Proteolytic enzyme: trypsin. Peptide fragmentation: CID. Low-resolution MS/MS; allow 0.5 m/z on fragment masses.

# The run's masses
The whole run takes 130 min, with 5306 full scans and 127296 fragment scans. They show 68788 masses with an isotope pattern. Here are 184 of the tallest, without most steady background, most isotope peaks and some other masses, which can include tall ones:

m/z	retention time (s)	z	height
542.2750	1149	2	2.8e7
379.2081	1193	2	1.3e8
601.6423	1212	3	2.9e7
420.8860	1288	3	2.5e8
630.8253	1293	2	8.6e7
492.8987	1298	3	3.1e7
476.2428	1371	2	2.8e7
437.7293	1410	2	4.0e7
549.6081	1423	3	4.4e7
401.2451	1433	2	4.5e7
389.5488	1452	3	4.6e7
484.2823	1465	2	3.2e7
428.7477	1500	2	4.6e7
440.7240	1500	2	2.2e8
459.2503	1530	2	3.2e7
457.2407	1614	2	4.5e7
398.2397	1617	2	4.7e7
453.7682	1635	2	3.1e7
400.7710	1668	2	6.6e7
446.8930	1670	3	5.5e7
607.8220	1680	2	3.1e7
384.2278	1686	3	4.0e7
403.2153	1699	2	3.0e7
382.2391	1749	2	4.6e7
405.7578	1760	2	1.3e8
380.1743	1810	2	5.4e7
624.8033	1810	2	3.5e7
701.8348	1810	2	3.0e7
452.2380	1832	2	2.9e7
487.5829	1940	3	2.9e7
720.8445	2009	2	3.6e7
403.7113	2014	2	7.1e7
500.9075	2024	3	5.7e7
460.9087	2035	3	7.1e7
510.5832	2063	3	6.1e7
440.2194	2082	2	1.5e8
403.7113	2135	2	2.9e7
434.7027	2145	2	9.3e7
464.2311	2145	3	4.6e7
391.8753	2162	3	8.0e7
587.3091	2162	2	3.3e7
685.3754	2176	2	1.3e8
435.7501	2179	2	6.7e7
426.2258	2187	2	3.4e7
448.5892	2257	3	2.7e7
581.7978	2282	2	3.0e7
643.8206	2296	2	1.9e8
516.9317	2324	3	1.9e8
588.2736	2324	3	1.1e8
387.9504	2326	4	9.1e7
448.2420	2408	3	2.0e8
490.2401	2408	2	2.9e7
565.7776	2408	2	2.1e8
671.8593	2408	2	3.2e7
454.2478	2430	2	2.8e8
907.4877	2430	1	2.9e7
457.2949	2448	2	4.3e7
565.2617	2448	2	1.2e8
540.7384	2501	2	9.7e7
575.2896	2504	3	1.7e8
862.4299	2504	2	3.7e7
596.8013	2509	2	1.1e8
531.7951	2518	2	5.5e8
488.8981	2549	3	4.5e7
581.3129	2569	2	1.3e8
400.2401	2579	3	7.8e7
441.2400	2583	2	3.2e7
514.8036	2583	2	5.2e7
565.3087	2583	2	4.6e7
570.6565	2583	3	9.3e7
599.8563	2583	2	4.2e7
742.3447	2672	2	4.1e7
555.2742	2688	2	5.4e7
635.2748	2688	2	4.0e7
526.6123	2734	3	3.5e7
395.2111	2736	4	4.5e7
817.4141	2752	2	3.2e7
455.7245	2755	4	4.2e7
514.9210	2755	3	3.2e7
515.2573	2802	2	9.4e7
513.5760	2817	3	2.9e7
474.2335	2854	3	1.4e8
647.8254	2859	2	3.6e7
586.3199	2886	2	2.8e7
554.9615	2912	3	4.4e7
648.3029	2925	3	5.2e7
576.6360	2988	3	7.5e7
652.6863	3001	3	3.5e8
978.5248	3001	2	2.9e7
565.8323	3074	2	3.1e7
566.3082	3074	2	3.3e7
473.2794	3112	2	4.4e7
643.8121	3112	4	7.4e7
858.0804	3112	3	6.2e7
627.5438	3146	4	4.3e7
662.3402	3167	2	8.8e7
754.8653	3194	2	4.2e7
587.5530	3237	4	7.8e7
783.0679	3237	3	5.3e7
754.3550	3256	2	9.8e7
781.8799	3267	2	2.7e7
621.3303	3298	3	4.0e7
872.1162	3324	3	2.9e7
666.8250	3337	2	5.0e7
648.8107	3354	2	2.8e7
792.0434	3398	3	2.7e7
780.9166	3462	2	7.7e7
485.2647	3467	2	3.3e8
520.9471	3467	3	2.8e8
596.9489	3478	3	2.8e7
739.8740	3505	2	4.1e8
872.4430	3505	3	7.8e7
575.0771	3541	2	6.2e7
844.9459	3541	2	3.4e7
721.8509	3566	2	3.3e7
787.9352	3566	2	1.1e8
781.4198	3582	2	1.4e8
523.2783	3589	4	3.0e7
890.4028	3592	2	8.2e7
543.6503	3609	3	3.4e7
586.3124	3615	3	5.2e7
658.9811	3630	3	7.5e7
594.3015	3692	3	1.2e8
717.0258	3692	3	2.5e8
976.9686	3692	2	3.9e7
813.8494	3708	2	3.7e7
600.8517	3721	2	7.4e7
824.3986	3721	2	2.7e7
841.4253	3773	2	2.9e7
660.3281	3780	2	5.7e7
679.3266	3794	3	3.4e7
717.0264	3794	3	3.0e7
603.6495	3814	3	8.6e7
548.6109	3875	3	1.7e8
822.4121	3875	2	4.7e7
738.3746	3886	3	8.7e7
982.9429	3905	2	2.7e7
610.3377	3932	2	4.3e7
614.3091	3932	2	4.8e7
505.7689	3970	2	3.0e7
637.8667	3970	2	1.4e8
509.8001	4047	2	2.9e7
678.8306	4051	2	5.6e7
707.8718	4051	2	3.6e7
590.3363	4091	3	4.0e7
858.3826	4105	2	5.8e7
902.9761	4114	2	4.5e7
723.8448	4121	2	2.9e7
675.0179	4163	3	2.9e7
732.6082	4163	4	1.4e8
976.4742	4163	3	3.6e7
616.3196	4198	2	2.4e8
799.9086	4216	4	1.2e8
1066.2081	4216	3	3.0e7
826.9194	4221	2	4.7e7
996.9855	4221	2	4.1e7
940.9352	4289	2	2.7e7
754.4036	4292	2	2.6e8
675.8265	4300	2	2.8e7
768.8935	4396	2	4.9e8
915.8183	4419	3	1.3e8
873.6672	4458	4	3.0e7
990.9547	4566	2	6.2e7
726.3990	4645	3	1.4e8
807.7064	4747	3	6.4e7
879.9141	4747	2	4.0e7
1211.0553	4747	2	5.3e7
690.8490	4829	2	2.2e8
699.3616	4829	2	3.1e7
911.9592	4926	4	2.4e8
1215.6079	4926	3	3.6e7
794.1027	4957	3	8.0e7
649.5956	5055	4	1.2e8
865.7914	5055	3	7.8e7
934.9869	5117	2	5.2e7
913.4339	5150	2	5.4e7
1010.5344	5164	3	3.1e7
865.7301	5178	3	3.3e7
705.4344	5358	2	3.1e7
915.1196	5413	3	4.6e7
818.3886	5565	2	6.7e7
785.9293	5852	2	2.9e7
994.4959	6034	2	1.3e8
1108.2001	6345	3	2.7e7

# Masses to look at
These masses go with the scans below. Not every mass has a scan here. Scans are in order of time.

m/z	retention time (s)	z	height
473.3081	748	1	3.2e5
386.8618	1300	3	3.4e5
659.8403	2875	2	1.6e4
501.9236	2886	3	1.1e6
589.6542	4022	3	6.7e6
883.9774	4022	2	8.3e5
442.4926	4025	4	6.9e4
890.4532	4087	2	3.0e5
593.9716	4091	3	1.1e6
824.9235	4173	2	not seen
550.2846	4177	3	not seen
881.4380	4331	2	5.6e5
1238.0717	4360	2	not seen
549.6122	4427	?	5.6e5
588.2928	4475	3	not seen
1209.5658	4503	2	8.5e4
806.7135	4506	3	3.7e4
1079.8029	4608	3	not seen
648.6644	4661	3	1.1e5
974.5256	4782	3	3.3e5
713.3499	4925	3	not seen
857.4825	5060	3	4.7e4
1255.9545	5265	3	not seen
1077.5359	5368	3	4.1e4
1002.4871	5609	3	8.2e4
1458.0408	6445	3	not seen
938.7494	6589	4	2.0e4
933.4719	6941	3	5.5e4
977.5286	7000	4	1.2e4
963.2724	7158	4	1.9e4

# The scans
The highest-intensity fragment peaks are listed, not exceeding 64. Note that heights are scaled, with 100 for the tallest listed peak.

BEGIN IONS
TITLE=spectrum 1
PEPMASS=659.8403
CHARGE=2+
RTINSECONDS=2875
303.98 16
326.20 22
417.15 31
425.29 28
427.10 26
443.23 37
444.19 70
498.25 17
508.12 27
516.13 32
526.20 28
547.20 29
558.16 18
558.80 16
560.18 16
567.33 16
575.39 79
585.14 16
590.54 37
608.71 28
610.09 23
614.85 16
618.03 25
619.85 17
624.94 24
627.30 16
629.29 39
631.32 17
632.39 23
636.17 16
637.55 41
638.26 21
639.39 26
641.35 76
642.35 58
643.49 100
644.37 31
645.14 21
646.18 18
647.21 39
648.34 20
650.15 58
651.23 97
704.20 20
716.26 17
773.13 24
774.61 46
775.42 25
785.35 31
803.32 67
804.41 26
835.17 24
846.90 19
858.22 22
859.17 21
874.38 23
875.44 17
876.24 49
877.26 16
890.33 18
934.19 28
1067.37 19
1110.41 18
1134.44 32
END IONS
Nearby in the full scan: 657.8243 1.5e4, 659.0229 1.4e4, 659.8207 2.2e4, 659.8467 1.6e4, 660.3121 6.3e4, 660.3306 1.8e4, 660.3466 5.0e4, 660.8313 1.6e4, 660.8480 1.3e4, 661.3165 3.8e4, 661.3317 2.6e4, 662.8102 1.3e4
Best hit: EVSTVRAANSER, probability 90%
Peak annotations: 303.98 (y2), 647.21 (y6), 803.32 (y7), 417.15 (b4), 516.13 (b5), 558.16 (y5-H2O), 498.25 (b5-H2O), 648.34 (y6+i), 804.41 (y7+i)

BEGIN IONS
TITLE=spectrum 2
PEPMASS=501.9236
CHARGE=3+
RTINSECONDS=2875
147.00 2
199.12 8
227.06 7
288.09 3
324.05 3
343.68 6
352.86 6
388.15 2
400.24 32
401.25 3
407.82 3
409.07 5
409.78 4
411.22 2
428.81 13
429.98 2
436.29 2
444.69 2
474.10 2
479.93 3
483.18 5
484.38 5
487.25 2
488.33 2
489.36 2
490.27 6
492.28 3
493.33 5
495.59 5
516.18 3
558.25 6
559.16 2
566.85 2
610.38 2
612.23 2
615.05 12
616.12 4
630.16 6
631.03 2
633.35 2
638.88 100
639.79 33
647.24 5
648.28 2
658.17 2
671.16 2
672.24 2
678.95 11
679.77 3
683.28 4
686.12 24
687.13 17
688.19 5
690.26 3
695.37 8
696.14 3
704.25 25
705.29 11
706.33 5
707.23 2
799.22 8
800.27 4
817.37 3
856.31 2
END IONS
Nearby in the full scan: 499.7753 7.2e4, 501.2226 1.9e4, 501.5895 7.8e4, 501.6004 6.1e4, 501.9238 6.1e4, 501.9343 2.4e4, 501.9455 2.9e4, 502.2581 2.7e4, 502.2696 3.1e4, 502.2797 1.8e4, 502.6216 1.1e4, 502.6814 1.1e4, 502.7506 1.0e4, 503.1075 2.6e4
Best hit: IEDEQALGMQLQK with an M+1 precursor, probability 90%
Peak annotations: 147.00 (y1), 388.15 (y3), 516.18 (y4), 647.24 (y5), 704.25 (y6), 817.37 (y7), 409.07 (y7(2+)), 695.37 (y12(2+)), 615.05 (b5), 686.12 (b6), 799.22 (b7), 400.24 (b7(2+)), 856.31 (b8), 428.81 (b8(2+)), 558.25 (b10(2+)), 678.95 (b12(2+)), 630.16 (y5-NH3), 616.12 (b5+i), 631.03 (y5-NH3+i), 648.28 (y5+i), 705.29 (y6+i)

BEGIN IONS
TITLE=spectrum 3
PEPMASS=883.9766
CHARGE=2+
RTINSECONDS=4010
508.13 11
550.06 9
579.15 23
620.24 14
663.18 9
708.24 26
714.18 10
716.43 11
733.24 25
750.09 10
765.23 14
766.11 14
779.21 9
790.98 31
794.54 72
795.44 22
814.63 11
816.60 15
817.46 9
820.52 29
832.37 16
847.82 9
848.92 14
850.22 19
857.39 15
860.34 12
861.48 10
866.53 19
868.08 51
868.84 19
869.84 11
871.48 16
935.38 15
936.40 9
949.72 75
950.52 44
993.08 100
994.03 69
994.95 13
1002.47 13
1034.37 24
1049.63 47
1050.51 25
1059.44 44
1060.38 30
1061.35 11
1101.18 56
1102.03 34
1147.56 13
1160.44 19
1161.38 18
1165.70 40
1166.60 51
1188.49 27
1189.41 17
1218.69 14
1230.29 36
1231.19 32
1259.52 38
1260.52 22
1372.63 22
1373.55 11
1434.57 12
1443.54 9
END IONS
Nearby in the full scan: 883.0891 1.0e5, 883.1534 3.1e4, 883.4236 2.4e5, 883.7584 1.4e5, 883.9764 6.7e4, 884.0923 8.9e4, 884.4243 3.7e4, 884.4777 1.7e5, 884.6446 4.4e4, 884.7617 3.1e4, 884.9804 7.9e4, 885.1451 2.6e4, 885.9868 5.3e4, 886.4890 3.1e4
Best hit: VSHALAEGLGVIACIGEK, probability 99%
Peak annotations: 620.24 (y6), 733.24 (y7), 832.37 (y8), 1002.47 (y10), 1059.44 (y11), 1188.49 (y12), 1259.52 (y13), 1372.63 (y14), 1443.54 (y15), 790.98 (y16(2+)), 508.13 (b5), 579.15 (b6), 708.24 (b7), 765.23 (b8), 935.38 (b10), 1034.37 (b11), 1147.56 (b12), 1218.69 (b13), 1434.57 (b15), 860.34 (b9-H2O), 936.40 (b10+i), 1060.38 (y11+i), 1189.41 (y12+i), 1260.52 (y13+i), 1373.55 (y14+i)

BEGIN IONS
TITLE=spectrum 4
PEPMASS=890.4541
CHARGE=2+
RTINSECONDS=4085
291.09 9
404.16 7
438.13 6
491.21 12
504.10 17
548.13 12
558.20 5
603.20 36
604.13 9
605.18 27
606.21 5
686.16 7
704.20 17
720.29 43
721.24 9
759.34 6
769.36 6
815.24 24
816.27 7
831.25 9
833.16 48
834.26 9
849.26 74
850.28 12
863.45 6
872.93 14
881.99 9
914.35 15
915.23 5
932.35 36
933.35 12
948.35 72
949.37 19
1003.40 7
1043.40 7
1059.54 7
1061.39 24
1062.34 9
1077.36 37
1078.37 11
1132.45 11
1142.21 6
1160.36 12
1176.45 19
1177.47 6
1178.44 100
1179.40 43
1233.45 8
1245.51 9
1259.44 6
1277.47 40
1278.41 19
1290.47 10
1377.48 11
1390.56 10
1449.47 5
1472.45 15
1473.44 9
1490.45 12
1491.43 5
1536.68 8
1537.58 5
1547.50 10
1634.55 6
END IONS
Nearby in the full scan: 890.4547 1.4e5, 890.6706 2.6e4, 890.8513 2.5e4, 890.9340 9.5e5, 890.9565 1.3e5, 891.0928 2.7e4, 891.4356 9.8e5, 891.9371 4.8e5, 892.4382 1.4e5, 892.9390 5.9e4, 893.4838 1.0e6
Best hit: DKSGFIEEDELGSILK, probability 90%
Peak annotations: 438.13 (y8(2+)), 1536.68 (y14), 769.36 (y14(2+)), 833.16 (y15(2+)), 1390.56 (b13-NH3), 1132.45 (y10 or b10-H2O), 1245.51 (y11 or b11-H2O), 1537.58 (y14+i)

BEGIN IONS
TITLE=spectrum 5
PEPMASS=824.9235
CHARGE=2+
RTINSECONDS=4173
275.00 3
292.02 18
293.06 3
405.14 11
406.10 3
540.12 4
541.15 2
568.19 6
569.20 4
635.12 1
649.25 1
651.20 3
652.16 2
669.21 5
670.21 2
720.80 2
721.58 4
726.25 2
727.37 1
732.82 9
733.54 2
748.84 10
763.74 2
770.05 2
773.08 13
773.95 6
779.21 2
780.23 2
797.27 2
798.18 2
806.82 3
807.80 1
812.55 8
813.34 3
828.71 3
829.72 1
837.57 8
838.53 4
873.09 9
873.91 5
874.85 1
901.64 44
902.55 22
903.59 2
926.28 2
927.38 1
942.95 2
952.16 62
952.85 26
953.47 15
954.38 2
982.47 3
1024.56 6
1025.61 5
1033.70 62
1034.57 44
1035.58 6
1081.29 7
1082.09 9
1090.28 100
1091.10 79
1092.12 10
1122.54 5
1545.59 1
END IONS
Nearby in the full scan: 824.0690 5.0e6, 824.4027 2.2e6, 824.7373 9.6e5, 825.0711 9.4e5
Best hit: MIYSTAGLYNQFIK, probability 60%; or something else, probability 40%
Peak annotations: 812.55 (y6), 837.57 (b8), 568.19 (a5), 838.53 (b8+i)

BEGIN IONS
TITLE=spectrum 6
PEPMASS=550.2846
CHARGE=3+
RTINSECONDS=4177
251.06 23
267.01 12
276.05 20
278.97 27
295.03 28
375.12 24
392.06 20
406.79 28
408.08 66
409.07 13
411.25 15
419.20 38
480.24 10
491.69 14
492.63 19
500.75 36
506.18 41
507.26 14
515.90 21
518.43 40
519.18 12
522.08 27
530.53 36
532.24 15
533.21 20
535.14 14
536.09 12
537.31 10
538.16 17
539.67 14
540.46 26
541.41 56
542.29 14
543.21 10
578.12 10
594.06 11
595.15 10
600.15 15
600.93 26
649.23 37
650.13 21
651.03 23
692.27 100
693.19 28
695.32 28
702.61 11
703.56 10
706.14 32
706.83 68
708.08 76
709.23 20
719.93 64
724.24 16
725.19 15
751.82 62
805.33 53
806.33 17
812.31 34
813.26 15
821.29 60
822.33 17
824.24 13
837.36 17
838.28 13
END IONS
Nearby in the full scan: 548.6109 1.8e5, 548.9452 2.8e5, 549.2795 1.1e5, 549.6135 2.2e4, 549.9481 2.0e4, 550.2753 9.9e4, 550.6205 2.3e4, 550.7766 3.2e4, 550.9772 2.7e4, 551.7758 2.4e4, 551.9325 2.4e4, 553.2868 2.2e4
Best hit: MIYSTAGLYNQFIK, probability 90%
Peak annotations: 535.14 (y4), 649.23 (y5), 812.31 (y6), 408.08 (b3), 724.24 (b7), 837.36 (b8), 419.20 (b8(2+)), 500.75 (b9(2+)), 695.32 (b12(2+)), 751.82 (b13(2+)), 491.69 (y8(2+) or b9-H2O(2+)), 578.12 (b5-H2O or y10(2+)), 409.07 (b3+i), 650.13 (y5+i), 813.26 (y6+i)

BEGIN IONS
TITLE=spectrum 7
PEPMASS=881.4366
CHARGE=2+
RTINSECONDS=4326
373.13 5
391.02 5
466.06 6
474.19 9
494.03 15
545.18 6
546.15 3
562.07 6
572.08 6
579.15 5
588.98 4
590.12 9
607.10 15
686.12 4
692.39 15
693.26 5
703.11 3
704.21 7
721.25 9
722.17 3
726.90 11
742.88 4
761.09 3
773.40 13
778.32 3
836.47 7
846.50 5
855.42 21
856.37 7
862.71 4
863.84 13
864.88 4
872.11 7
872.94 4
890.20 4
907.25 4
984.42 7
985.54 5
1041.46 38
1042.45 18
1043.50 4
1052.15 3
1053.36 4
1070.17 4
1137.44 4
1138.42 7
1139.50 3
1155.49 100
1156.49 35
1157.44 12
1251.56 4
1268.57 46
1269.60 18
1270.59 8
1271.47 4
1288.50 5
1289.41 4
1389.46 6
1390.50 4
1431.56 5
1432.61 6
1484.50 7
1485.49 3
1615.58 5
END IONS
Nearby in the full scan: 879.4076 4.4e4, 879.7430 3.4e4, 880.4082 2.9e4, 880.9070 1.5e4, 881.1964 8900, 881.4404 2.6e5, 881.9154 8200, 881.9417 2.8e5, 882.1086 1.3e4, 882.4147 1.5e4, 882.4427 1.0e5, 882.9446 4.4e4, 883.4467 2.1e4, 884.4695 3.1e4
Best hit: TDNYINGEYFATIIK, probability 99%
Peak annotations: 373.13 (y3), 474.19 (y4), 545.18 (y5), 692.39 (y6), 855.42 (y7), 984.42 (y8), 1041.46 (y9), 1155.49 (y10), 1268.57 (y11), 1431.56 (y12), 773.40 (y13(2+)), 494.03 (b4), 607.10 (b5), 721.25 (b6), 778.32 (b7), 907.25 (b8), 1288.50 (b11), 1389.46 (b12), 1615.58 (b14), 1137.44 (y10-H2O), 1138.42 (y10-NH3), 1251.56 (y11-NH3), 590.12 (b5-NH3), 703.11 (b6-H2O), 704.21 (b6-NH3), 890.20 (b8-NH3), 1053.36 (b9-NH3), 1484.50 (b13-H2O), 466.06 (a4), 579.15 (a5), 722.17 (b6+i), 856.37 (y7+i), 985.54 (y8+i), 1042.45 (y9+i), 1139.50 (y10-NH3+i), 1156.49 (y10+i), 1269.60 (y11+i), 1289.41 (b11+i), 1390.50 (b12+i), 1432.61 (y12+i)

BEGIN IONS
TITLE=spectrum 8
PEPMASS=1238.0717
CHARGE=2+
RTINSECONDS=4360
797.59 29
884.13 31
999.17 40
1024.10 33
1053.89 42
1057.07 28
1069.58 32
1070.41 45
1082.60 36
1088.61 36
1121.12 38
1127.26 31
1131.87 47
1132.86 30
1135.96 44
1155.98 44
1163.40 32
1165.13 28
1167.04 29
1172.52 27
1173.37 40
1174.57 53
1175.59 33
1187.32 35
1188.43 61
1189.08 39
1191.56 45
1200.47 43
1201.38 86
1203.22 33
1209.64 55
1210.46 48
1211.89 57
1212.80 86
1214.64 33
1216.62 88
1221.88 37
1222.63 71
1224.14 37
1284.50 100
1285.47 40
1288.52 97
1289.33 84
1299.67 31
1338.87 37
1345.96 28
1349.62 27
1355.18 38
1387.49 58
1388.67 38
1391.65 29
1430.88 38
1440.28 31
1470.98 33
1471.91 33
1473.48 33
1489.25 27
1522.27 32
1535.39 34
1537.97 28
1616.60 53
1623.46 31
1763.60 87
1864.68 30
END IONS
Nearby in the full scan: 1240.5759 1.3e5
Best hit: NNVATLVFTQVDSSDSGEYIC(+57.02)R, probability 90%
Peak annotations: 797.59 (y6), 884.13 (y7), 999.17 (y8), 1173.37 (y10), 1288.52 (y11), 1387.49 (y12), 1616.60 (y14), 1763.60 (y15), 1088.61 (b10), 1864.68 (b18), 1070.41 (b10-H2O), 1172.52 (y21-H2O(2+) or y21-NH3(2+)), 1289.33 (y11+i), 1388.67 (y12+i)

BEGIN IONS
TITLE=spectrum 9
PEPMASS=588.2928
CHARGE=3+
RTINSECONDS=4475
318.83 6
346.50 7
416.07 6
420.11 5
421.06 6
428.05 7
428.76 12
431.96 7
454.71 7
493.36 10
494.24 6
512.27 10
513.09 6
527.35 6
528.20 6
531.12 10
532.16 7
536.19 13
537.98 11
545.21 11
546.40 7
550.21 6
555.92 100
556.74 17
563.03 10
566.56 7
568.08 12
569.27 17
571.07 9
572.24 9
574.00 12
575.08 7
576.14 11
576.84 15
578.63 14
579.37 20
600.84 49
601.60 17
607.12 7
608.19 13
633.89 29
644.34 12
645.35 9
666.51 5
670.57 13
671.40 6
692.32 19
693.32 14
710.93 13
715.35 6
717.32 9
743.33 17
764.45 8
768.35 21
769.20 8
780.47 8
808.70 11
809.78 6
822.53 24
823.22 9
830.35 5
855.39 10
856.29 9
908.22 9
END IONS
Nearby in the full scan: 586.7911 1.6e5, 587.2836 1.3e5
Best hit: TDNYIN(+0.98)GEYFATIIK, probability 35%; or something else, probability 65%
Peak annotations: 545.21 (y5), 692.32 (y6), 855.39 (y7), 908.22 (b8), 454.71 (b8(2+)), 536.19 (b9(2+)), 600.84 (b10-H2O(2+))

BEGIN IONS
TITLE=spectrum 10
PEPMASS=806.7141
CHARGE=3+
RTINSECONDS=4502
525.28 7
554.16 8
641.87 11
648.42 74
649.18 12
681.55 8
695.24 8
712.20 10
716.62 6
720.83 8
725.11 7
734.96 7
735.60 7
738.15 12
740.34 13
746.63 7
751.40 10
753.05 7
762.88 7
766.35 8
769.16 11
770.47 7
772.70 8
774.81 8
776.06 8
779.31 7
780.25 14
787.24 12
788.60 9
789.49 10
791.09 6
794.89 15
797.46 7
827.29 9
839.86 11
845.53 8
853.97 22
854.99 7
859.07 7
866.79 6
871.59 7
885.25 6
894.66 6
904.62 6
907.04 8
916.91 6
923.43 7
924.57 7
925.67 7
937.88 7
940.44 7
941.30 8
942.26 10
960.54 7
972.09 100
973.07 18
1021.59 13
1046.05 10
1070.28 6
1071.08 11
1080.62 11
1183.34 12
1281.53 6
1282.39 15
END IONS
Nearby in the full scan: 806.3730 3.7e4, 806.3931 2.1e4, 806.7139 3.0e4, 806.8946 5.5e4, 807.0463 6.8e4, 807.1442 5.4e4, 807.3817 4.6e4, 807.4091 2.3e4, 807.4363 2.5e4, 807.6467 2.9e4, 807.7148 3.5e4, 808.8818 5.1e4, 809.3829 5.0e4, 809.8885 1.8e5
Against scan 8, this peptide measures about 57.01 Da lighter. Moved by the same mass: that scan's y6 to 740.34, y7 to 827.29, y8 to 942.26.
Best hit: NNVATLVFTQVDSSDSGEYICR, probability 90%
Peak annotations: 554.16 (y4), 740.34 (y6), 827.29 (y7), 942.26 (y8), 780.25 (y14(2+)), 853.97 (y15(2+)), 1046.05 (y19(2+)), 712.20 (b7), 839.86 (b16(2+)), 1071.08 (b20(2+))

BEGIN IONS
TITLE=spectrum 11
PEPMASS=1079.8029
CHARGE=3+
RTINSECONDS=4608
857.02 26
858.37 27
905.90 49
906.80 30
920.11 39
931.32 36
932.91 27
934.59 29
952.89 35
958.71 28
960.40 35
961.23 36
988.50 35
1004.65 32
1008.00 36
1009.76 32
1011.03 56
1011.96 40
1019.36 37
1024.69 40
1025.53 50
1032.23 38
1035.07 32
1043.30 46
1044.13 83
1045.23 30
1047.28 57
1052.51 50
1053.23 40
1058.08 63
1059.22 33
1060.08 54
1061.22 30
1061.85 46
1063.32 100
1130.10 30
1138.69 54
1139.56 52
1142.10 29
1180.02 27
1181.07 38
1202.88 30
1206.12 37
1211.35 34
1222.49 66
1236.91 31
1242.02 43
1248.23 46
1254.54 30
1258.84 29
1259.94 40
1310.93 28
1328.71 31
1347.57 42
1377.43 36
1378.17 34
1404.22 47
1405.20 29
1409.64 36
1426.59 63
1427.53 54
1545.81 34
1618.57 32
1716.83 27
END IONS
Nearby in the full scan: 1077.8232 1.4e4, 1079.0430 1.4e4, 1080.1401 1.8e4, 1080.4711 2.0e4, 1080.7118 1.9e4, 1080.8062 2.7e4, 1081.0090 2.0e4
Best hit: GC(+57.02)NIKGEDDSWDFGTGAGFYVNATEDPWK with an M+1 precursor, probability 80%; or something else, probability 20%
Peak annotations: 960.40 (y8), 1222.49 (y10), 1426.59 (y12), 857.02 (y16(2+)), 1377.43 (b12), 905.90 (b17(2+)), 934.59 (b18(2+)), 1008.00 (b19(2+)), 1404.22 (b26(2+)), 1545.81 (b28(2+)), 1427.53 (y12+i)

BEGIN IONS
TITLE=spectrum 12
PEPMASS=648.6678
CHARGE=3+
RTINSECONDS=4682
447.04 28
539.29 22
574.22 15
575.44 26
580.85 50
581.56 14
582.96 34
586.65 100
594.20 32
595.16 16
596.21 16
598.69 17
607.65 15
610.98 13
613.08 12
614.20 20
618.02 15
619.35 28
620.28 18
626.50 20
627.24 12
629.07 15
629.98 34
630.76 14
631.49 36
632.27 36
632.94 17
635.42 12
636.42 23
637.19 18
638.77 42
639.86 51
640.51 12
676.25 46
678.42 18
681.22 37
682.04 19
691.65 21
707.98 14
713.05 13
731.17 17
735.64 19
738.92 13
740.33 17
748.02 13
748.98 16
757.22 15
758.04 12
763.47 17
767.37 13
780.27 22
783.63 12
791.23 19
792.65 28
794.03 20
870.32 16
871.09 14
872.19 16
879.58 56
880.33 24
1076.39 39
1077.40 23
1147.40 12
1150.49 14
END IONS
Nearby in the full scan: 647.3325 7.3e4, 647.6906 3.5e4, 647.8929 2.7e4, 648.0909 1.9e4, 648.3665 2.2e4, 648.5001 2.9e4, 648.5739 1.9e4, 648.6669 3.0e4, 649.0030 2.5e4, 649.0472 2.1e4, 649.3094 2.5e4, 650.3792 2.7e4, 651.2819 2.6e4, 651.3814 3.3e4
Best hit: SVPFPDPPLAEISFSNAR, probability 90%
Peak annotations: 447.04 (y4), 594.20 (y5), 681.22 (y6), 757.22 (y14(2+)), 879.58 (y16(2+)), 740.33 (b7), 1150.49 (b11), 676.25 (b13(2+)), 595.16 (y5+i), 682.04 (y6+i)

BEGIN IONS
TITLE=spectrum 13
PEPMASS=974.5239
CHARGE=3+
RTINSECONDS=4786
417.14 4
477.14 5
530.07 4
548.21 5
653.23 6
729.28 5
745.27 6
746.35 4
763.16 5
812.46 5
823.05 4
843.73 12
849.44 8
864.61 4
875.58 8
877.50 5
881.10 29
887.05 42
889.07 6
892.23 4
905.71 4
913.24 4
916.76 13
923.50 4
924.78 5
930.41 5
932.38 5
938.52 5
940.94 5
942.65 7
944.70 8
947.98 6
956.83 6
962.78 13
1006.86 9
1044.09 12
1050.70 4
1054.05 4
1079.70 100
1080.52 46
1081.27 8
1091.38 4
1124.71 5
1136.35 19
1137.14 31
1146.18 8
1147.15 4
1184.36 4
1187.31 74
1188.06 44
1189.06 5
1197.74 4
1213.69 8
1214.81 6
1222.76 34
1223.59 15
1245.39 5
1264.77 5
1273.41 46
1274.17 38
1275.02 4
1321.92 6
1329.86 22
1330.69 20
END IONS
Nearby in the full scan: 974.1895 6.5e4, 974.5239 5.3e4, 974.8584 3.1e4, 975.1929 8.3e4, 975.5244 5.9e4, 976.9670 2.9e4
Best hit: YVITATNPAGSFVAYATVNVLDKPGPVR with an M+1 precursor, probability 80%; or something else, probability 20%
Peak annotations: 923.50 (y17(2+)), 1079.70 (y21(2+)), 1136.35 (y22(2+)), 1187.31 (y23(2+)), 1222.76 (y24(2+)), 1273.41 (y25(2+)), 1329.86 (y26(2+)), 887.05 (y26(3+)), 477.14 (b4)

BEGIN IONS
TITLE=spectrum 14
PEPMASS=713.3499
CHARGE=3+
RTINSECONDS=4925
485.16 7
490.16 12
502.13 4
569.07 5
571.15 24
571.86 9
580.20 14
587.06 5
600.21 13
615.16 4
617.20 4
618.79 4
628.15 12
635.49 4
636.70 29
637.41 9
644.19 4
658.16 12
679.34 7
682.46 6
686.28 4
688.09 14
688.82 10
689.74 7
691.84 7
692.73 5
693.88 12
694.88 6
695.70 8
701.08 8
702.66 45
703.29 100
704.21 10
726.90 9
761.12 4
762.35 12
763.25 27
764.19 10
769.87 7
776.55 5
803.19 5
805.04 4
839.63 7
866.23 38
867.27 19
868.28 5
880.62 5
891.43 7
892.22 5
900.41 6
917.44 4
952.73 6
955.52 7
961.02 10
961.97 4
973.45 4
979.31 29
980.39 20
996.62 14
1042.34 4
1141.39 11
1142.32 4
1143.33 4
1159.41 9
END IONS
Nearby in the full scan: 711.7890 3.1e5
Best hit: DLQTEASLDSVLCYDPVAAK, probability 99%
Peak annotations: 485.16 (y5), 600.21 (y6), 763.25 (y7), 866.23 (y8), 979.31 (y9), 490.16 (y9(2+)), 891.43 (y17(2+)), 955.52 (y18(2+)), 587.06 (b5), 658.16 (b6), 973.45 (b9), 1159.41 (b11), 580.20 (b11(2+)), 636.70 (b12(2+)), 769.87 (b14(2+)), 961.02 (b18(2+)), 996.62 (b19(2+)), 1042.34 (b10-H2O), 1141.39 (b11-H2O), 571.15 (b11-H2O(2+)), 688.09 (b13(2+) or y13-H2O(2+)), 764.19 (y7+i), 867.27 (y8+i), 980.39 (y9+i), 1142.32 (b11-H2O+i)

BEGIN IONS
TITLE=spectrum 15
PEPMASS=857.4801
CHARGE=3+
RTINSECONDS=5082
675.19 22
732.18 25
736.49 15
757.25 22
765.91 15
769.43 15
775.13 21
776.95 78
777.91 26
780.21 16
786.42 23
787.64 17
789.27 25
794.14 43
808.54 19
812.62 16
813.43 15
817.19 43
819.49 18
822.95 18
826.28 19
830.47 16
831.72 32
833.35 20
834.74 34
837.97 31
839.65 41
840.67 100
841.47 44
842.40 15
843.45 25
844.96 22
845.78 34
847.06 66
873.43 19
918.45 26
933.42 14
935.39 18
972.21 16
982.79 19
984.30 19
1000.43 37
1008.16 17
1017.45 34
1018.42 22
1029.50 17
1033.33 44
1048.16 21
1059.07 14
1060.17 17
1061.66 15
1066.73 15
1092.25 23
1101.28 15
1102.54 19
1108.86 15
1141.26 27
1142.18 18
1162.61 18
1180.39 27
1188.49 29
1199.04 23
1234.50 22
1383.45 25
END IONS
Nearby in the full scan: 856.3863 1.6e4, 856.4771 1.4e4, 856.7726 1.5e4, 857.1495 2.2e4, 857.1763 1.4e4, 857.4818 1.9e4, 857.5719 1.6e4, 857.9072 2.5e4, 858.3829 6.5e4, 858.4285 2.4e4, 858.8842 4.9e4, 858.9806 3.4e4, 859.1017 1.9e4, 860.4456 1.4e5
Best hit: unknown

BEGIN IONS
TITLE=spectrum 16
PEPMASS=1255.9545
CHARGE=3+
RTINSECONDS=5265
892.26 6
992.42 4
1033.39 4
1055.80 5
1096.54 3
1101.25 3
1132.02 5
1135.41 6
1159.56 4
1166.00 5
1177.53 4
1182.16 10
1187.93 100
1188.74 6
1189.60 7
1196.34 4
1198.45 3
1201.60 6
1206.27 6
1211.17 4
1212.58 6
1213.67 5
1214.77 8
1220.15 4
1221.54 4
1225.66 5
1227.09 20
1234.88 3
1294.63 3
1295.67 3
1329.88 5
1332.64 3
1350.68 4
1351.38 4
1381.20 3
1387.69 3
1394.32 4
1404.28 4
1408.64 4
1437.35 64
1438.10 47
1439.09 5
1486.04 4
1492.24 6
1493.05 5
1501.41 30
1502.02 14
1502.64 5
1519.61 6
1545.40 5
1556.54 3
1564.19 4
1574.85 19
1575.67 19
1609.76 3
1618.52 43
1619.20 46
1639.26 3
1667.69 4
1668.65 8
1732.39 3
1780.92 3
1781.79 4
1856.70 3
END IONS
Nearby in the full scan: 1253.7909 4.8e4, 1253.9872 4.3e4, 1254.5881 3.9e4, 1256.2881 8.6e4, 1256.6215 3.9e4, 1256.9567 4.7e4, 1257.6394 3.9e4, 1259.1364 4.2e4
Best hit: GFPEVSFQPTSVVVVTWESVAPYGGPSSSPAEEGKR with an M+1 precursor, probability 30%; or something else, probability 70%
Peak annotations: 1201.60 (y12), 1096.54 (y21(2+)), 1294.63 (y25(2+)), 1437.35 (y28(2+)), 1501.41 (y29(2+)), 1574.85 (y30(2+)), 1618.52 (y31(2+)), 1780.92 (y34(2+)), 1187.93 (y34(3+)), 1177.53 (b11), 1159.56 (b11-H2O)

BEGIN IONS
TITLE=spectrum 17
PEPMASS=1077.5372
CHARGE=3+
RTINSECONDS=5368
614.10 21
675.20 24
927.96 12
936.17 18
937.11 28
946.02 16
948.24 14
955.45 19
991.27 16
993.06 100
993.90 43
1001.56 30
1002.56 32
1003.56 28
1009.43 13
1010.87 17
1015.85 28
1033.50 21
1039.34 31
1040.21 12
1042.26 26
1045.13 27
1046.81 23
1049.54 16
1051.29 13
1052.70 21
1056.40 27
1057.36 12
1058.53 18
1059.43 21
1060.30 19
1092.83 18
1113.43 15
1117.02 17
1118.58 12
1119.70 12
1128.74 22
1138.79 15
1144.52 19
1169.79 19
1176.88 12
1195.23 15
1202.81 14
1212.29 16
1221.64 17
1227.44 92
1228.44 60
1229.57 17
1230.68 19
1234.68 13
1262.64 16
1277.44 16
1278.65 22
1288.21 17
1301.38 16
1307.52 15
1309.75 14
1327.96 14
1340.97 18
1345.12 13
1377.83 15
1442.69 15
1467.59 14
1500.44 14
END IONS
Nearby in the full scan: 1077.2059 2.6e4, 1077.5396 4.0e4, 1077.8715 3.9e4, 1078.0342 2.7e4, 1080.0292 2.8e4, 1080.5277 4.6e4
Best hit: none found

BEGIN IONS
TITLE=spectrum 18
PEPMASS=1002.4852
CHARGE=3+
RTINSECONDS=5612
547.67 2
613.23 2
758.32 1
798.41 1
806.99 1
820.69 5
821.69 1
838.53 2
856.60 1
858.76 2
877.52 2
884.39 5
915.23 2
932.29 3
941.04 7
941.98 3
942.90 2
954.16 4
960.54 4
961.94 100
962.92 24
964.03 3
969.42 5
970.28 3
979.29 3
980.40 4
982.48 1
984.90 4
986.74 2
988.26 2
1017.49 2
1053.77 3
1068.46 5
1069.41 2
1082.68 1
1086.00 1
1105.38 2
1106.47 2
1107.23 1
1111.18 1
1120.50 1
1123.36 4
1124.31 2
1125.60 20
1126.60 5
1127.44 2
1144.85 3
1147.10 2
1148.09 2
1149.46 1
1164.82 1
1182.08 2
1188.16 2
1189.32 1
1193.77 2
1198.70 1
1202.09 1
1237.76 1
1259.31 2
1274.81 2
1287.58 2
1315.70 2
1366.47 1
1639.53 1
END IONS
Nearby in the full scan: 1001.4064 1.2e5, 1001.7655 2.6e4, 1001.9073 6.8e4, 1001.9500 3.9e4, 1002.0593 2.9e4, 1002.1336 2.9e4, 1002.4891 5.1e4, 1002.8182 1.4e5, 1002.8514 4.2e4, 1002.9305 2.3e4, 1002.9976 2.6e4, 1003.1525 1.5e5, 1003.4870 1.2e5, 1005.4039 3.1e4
Best hit: ENTLYQFQVSAMNIAGLGAPSTVSECFK, probability 60%; or something else, probability 40%
Peak annotations: 1068.46 (y10), 1125.60 (y11), 1274.81 (y24(2+)), 1123.36 (b9), 820.69 (b14(2+)), 884.39 (b16(2+)), 941.04 (b17(2+)), 969.42 (b18(2+)), 1053.77 (b20(2+)), 979.29 (y9-H2O), 980.40 (y9-NH3), 960.54 (b18-H2O(2+)), 1188.16 (b23-H2O(2+)), 1069.41 (y10+i), 1124.31 (b9+i), 1126.60 (y11+i)

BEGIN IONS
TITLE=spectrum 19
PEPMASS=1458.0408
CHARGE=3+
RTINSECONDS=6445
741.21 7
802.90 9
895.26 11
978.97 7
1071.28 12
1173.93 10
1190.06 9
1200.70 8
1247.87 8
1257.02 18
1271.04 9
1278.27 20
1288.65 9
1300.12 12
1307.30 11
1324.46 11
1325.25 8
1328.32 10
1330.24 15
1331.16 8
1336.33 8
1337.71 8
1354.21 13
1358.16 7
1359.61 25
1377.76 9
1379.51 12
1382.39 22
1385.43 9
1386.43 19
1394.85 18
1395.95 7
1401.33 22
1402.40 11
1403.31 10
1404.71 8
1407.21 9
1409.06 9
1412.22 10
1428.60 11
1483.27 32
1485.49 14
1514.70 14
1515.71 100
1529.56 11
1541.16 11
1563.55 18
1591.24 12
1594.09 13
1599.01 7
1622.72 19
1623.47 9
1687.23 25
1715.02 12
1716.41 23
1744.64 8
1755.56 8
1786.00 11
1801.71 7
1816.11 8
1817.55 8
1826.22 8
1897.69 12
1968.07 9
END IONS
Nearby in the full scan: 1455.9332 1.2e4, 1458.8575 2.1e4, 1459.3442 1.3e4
Best hit: VTVNYYEEEGSAPIDQAGLFLTAIEISLDVDADRDGEVEK with an M+1 precursor, probability 55%; or something else, probability 45%
Peak annotations: 1288.65 (y24(2+)), 1515.71 (y28(2+)), 1622.72 (y31(2+)), 1687.23 (y32(2+)), 1358.16 (y37(3+)), 1401.33 (y26-H2O(2+))

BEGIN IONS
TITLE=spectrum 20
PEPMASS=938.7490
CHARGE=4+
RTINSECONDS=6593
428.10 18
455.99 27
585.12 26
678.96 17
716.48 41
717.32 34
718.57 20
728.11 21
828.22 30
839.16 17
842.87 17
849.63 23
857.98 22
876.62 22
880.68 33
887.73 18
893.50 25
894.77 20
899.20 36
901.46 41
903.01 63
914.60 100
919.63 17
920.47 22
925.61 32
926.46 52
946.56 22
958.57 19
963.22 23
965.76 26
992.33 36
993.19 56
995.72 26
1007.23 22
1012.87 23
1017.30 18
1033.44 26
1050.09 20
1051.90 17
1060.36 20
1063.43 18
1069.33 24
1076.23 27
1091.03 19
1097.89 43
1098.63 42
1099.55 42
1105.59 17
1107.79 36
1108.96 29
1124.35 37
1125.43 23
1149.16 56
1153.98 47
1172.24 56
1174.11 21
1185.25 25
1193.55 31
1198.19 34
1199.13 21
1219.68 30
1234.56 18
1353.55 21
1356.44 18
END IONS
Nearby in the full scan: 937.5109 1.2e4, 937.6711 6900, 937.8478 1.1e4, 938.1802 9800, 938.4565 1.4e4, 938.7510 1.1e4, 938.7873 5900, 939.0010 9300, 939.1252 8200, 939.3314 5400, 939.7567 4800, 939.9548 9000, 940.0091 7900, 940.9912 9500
Best hit: SEAVAQVFVHGESLQAFLIAVVVPDVESLPSWAQK with an M+1 precursor, probability 45%; or SEAVAQ(+0.98)VFVHGESLQAFLIAVVVPDVESLPSWAQK, probability 10%; or something else, probability 45%
Peak annotations (best match): 716.48 (y6), 1356.44 (y12), 678.96 (y12(2+)), 919.63 (y17(2+)), 728.11 (b14(2+)), 1198.19 (b23(2+))

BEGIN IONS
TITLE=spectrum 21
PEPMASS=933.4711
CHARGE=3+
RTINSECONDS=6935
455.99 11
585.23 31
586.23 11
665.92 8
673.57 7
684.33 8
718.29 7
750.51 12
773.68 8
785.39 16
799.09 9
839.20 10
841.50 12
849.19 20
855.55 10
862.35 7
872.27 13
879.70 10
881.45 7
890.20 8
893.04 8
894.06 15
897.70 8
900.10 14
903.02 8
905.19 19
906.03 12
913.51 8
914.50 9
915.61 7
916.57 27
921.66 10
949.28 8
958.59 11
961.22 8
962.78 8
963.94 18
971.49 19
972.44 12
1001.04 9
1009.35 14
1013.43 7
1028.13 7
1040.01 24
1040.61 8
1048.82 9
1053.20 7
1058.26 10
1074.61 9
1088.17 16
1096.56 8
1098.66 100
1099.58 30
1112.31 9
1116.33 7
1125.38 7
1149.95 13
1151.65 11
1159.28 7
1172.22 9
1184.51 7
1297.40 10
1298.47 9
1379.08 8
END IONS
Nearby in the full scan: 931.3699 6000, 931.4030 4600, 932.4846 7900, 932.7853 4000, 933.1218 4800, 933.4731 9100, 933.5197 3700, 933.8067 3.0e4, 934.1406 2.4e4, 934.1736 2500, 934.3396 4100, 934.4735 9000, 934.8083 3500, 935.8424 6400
Best hit: VFQSNAN(+0.98)YAENFIQSIVSTVEPALR, probability 30%; or VFQSN(+0.98)ANYAENFIQSIVSTVEPALR, probability 20%; or VFQ(+0.98)SNANYAENFIQSIVSTVEPALR, probability 10%; or VFQSNANYAEN(+0.98)FIQSIVSTVEPALR, probability 10%; or something else, probability 30%
Peak annotations (best match): 585.23 (y5), 684.33 (y6), 785.39 (y7), 872.27 (y8), 971.49 (y9), 1112.31 (y20(2+)), 1125.38 (b10), 750.51 (b13(2+)), 914.50 (b16(2+)), 963.94 (b17(2+)), 1058.26 (b19(2+)), 1172.22 (b21(2+)), 893.04 (y16-H2O(2+)), 1098.66 (b20-H2O(2+)), 586.23 (y5+i), 972.44 (y9+i)

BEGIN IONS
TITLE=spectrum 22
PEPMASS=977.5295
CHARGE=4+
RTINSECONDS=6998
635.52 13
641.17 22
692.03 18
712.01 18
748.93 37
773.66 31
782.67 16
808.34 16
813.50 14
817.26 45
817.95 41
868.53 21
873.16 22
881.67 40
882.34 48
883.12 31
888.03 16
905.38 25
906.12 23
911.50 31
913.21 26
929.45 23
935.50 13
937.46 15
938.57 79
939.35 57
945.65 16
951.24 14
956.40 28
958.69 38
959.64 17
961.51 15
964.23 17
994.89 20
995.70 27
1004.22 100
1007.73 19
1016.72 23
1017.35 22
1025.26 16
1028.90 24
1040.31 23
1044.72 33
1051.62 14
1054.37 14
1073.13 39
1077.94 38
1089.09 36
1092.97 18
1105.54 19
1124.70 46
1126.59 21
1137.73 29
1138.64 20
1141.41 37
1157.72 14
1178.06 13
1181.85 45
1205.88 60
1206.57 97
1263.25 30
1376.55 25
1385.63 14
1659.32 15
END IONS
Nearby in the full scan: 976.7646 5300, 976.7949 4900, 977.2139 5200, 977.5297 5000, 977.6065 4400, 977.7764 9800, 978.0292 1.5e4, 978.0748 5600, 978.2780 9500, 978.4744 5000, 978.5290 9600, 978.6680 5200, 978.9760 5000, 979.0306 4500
Best hit: LDRLEASSGILEVLYC(+57.02)VLIESPEVLNIIQENHIK, probability 90%
Peak annotations: 881.67 (y7), 938.57 (y16(2+)), 1044.72 (y18(2+)), 1124.70 (y19(2+)), 1206.57 (y20(2+)), 1376.55 (y23(2+)), 929.45 (b9), 748.93 (b14(2+)), 1016.72 (b18(2+)), 1073.13 (b19(2+)), 911.50 (b9-H2O), 951.24 (b17-H2O(2+)), 1007.73 (b18-H2O(2+)), 1137.73 (b20(2+) or b11-H2O)

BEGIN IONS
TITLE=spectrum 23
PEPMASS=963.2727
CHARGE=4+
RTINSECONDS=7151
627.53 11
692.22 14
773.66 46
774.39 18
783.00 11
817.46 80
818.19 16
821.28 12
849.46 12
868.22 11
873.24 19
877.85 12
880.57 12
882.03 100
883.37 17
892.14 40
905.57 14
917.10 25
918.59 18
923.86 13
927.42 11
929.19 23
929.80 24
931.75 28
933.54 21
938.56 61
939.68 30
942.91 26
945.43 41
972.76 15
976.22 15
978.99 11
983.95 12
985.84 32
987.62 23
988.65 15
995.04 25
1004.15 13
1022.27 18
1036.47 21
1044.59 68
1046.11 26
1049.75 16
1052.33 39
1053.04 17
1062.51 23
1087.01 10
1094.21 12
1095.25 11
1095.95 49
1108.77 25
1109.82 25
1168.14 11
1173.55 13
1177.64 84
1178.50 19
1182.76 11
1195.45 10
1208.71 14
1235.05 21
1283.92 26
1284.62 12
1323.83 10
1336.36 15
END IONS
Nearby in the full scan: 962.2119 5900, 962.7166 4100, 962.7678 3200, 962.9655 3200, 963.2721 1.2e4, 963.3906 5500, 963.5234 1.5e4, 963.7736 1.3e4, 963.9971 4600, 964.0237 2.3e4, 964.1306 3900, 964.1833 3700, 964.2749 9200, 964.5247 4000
Best hit: LDRLEASSGILEVLYCVLIESPEVLNIIQENHIK, probability 90%
Peak annotations: 1108.77 (y9), 1177.64 (y20(2+)), 1283.92 (y22(2+)), 627.53 (b5), 929.80 (b9), 931.75 (b17(2+)), 1044.59 (y18(2+) or b19(2+))

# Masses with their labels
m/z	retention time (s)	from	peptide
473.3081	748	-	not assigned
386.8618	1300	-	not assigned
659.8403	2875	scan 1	EVSTVRAANSER
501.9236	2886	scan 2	IEDEQALGMQLQK with an M+1 precursor
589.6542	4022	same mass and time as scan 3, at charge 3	VSHALAEGLGVIACIGEK
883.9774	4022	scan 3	VSHALAEGLGVIACIGEK
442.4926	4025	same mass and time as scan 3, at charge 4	VSHALAEGLGVIACIGEK
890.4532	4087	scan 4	DKSGFIEEDELGSILK
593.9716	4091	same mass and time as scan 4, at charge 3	DKSGFIEEDELGSILK
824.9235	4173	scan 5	MIYSTAGLYNQFIK (uncertain)
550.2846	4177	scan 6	MIYSTAGLYNQFIK
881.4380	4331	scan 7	TDNYINGEYFATIIK
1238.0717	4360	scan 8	NNVATLVFTQVDSSDSGEYIC(+57.02)R
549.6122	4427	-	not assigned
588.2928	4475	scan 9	TDNYIN(+0.98)GEYFATIIK (only a guess)
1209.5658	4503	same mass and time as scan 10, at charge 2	NNVATLVFTQVDSSDSGEYICR
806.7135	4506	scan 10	NNVATLVFTQVDSSDSGEYICR
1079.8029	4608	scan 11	GC(+57.02)NIKGEDDSWDFGTGAGFYVNATEDPWK with an M+1 precursor (uncertain)
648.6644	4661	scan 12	SVPFPDPPLAEISFSNAR
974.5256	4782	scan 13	YVITATNPAGSFVAYATVNVLDKPGPVR with an M+1 precursor (uncertain)
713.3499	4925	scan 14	DLQTEASLDSVLCYDPVAAK
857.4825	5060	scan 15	not assigned
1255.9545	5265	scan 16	GFPEVSFQPTSVVVVTWESVAPYGGPSSSPAEEGKR with an M+1 precursor (only a guess)
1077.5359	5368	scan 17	not assigned
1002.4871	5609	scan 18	ENTLYQFQVSAMNIAGLGAPSTVSECFK (uncertain)
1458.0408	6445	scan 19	VTVNYYEEEGSAPIDQAGLFLTAIEISLDVDADRDGEVEK with an M+1 precursor (uncertain)
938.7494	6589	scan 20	SEAVAQVFVHGESLQAFLIAVVVPDVESLPSWAQK with an M+1 precursor (only a guess)
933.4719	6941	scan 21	VFQSNAN(+0.98)YAENFIQSIVSTVEPALR (only a guess)
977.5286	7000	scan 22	LDRLEASSGILEVLYC(+57.02)VLIESPEVLNIIQENHIK
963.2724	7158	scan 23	LDRLEASSGILEVLYCVLIESPEVLNIIQENHIK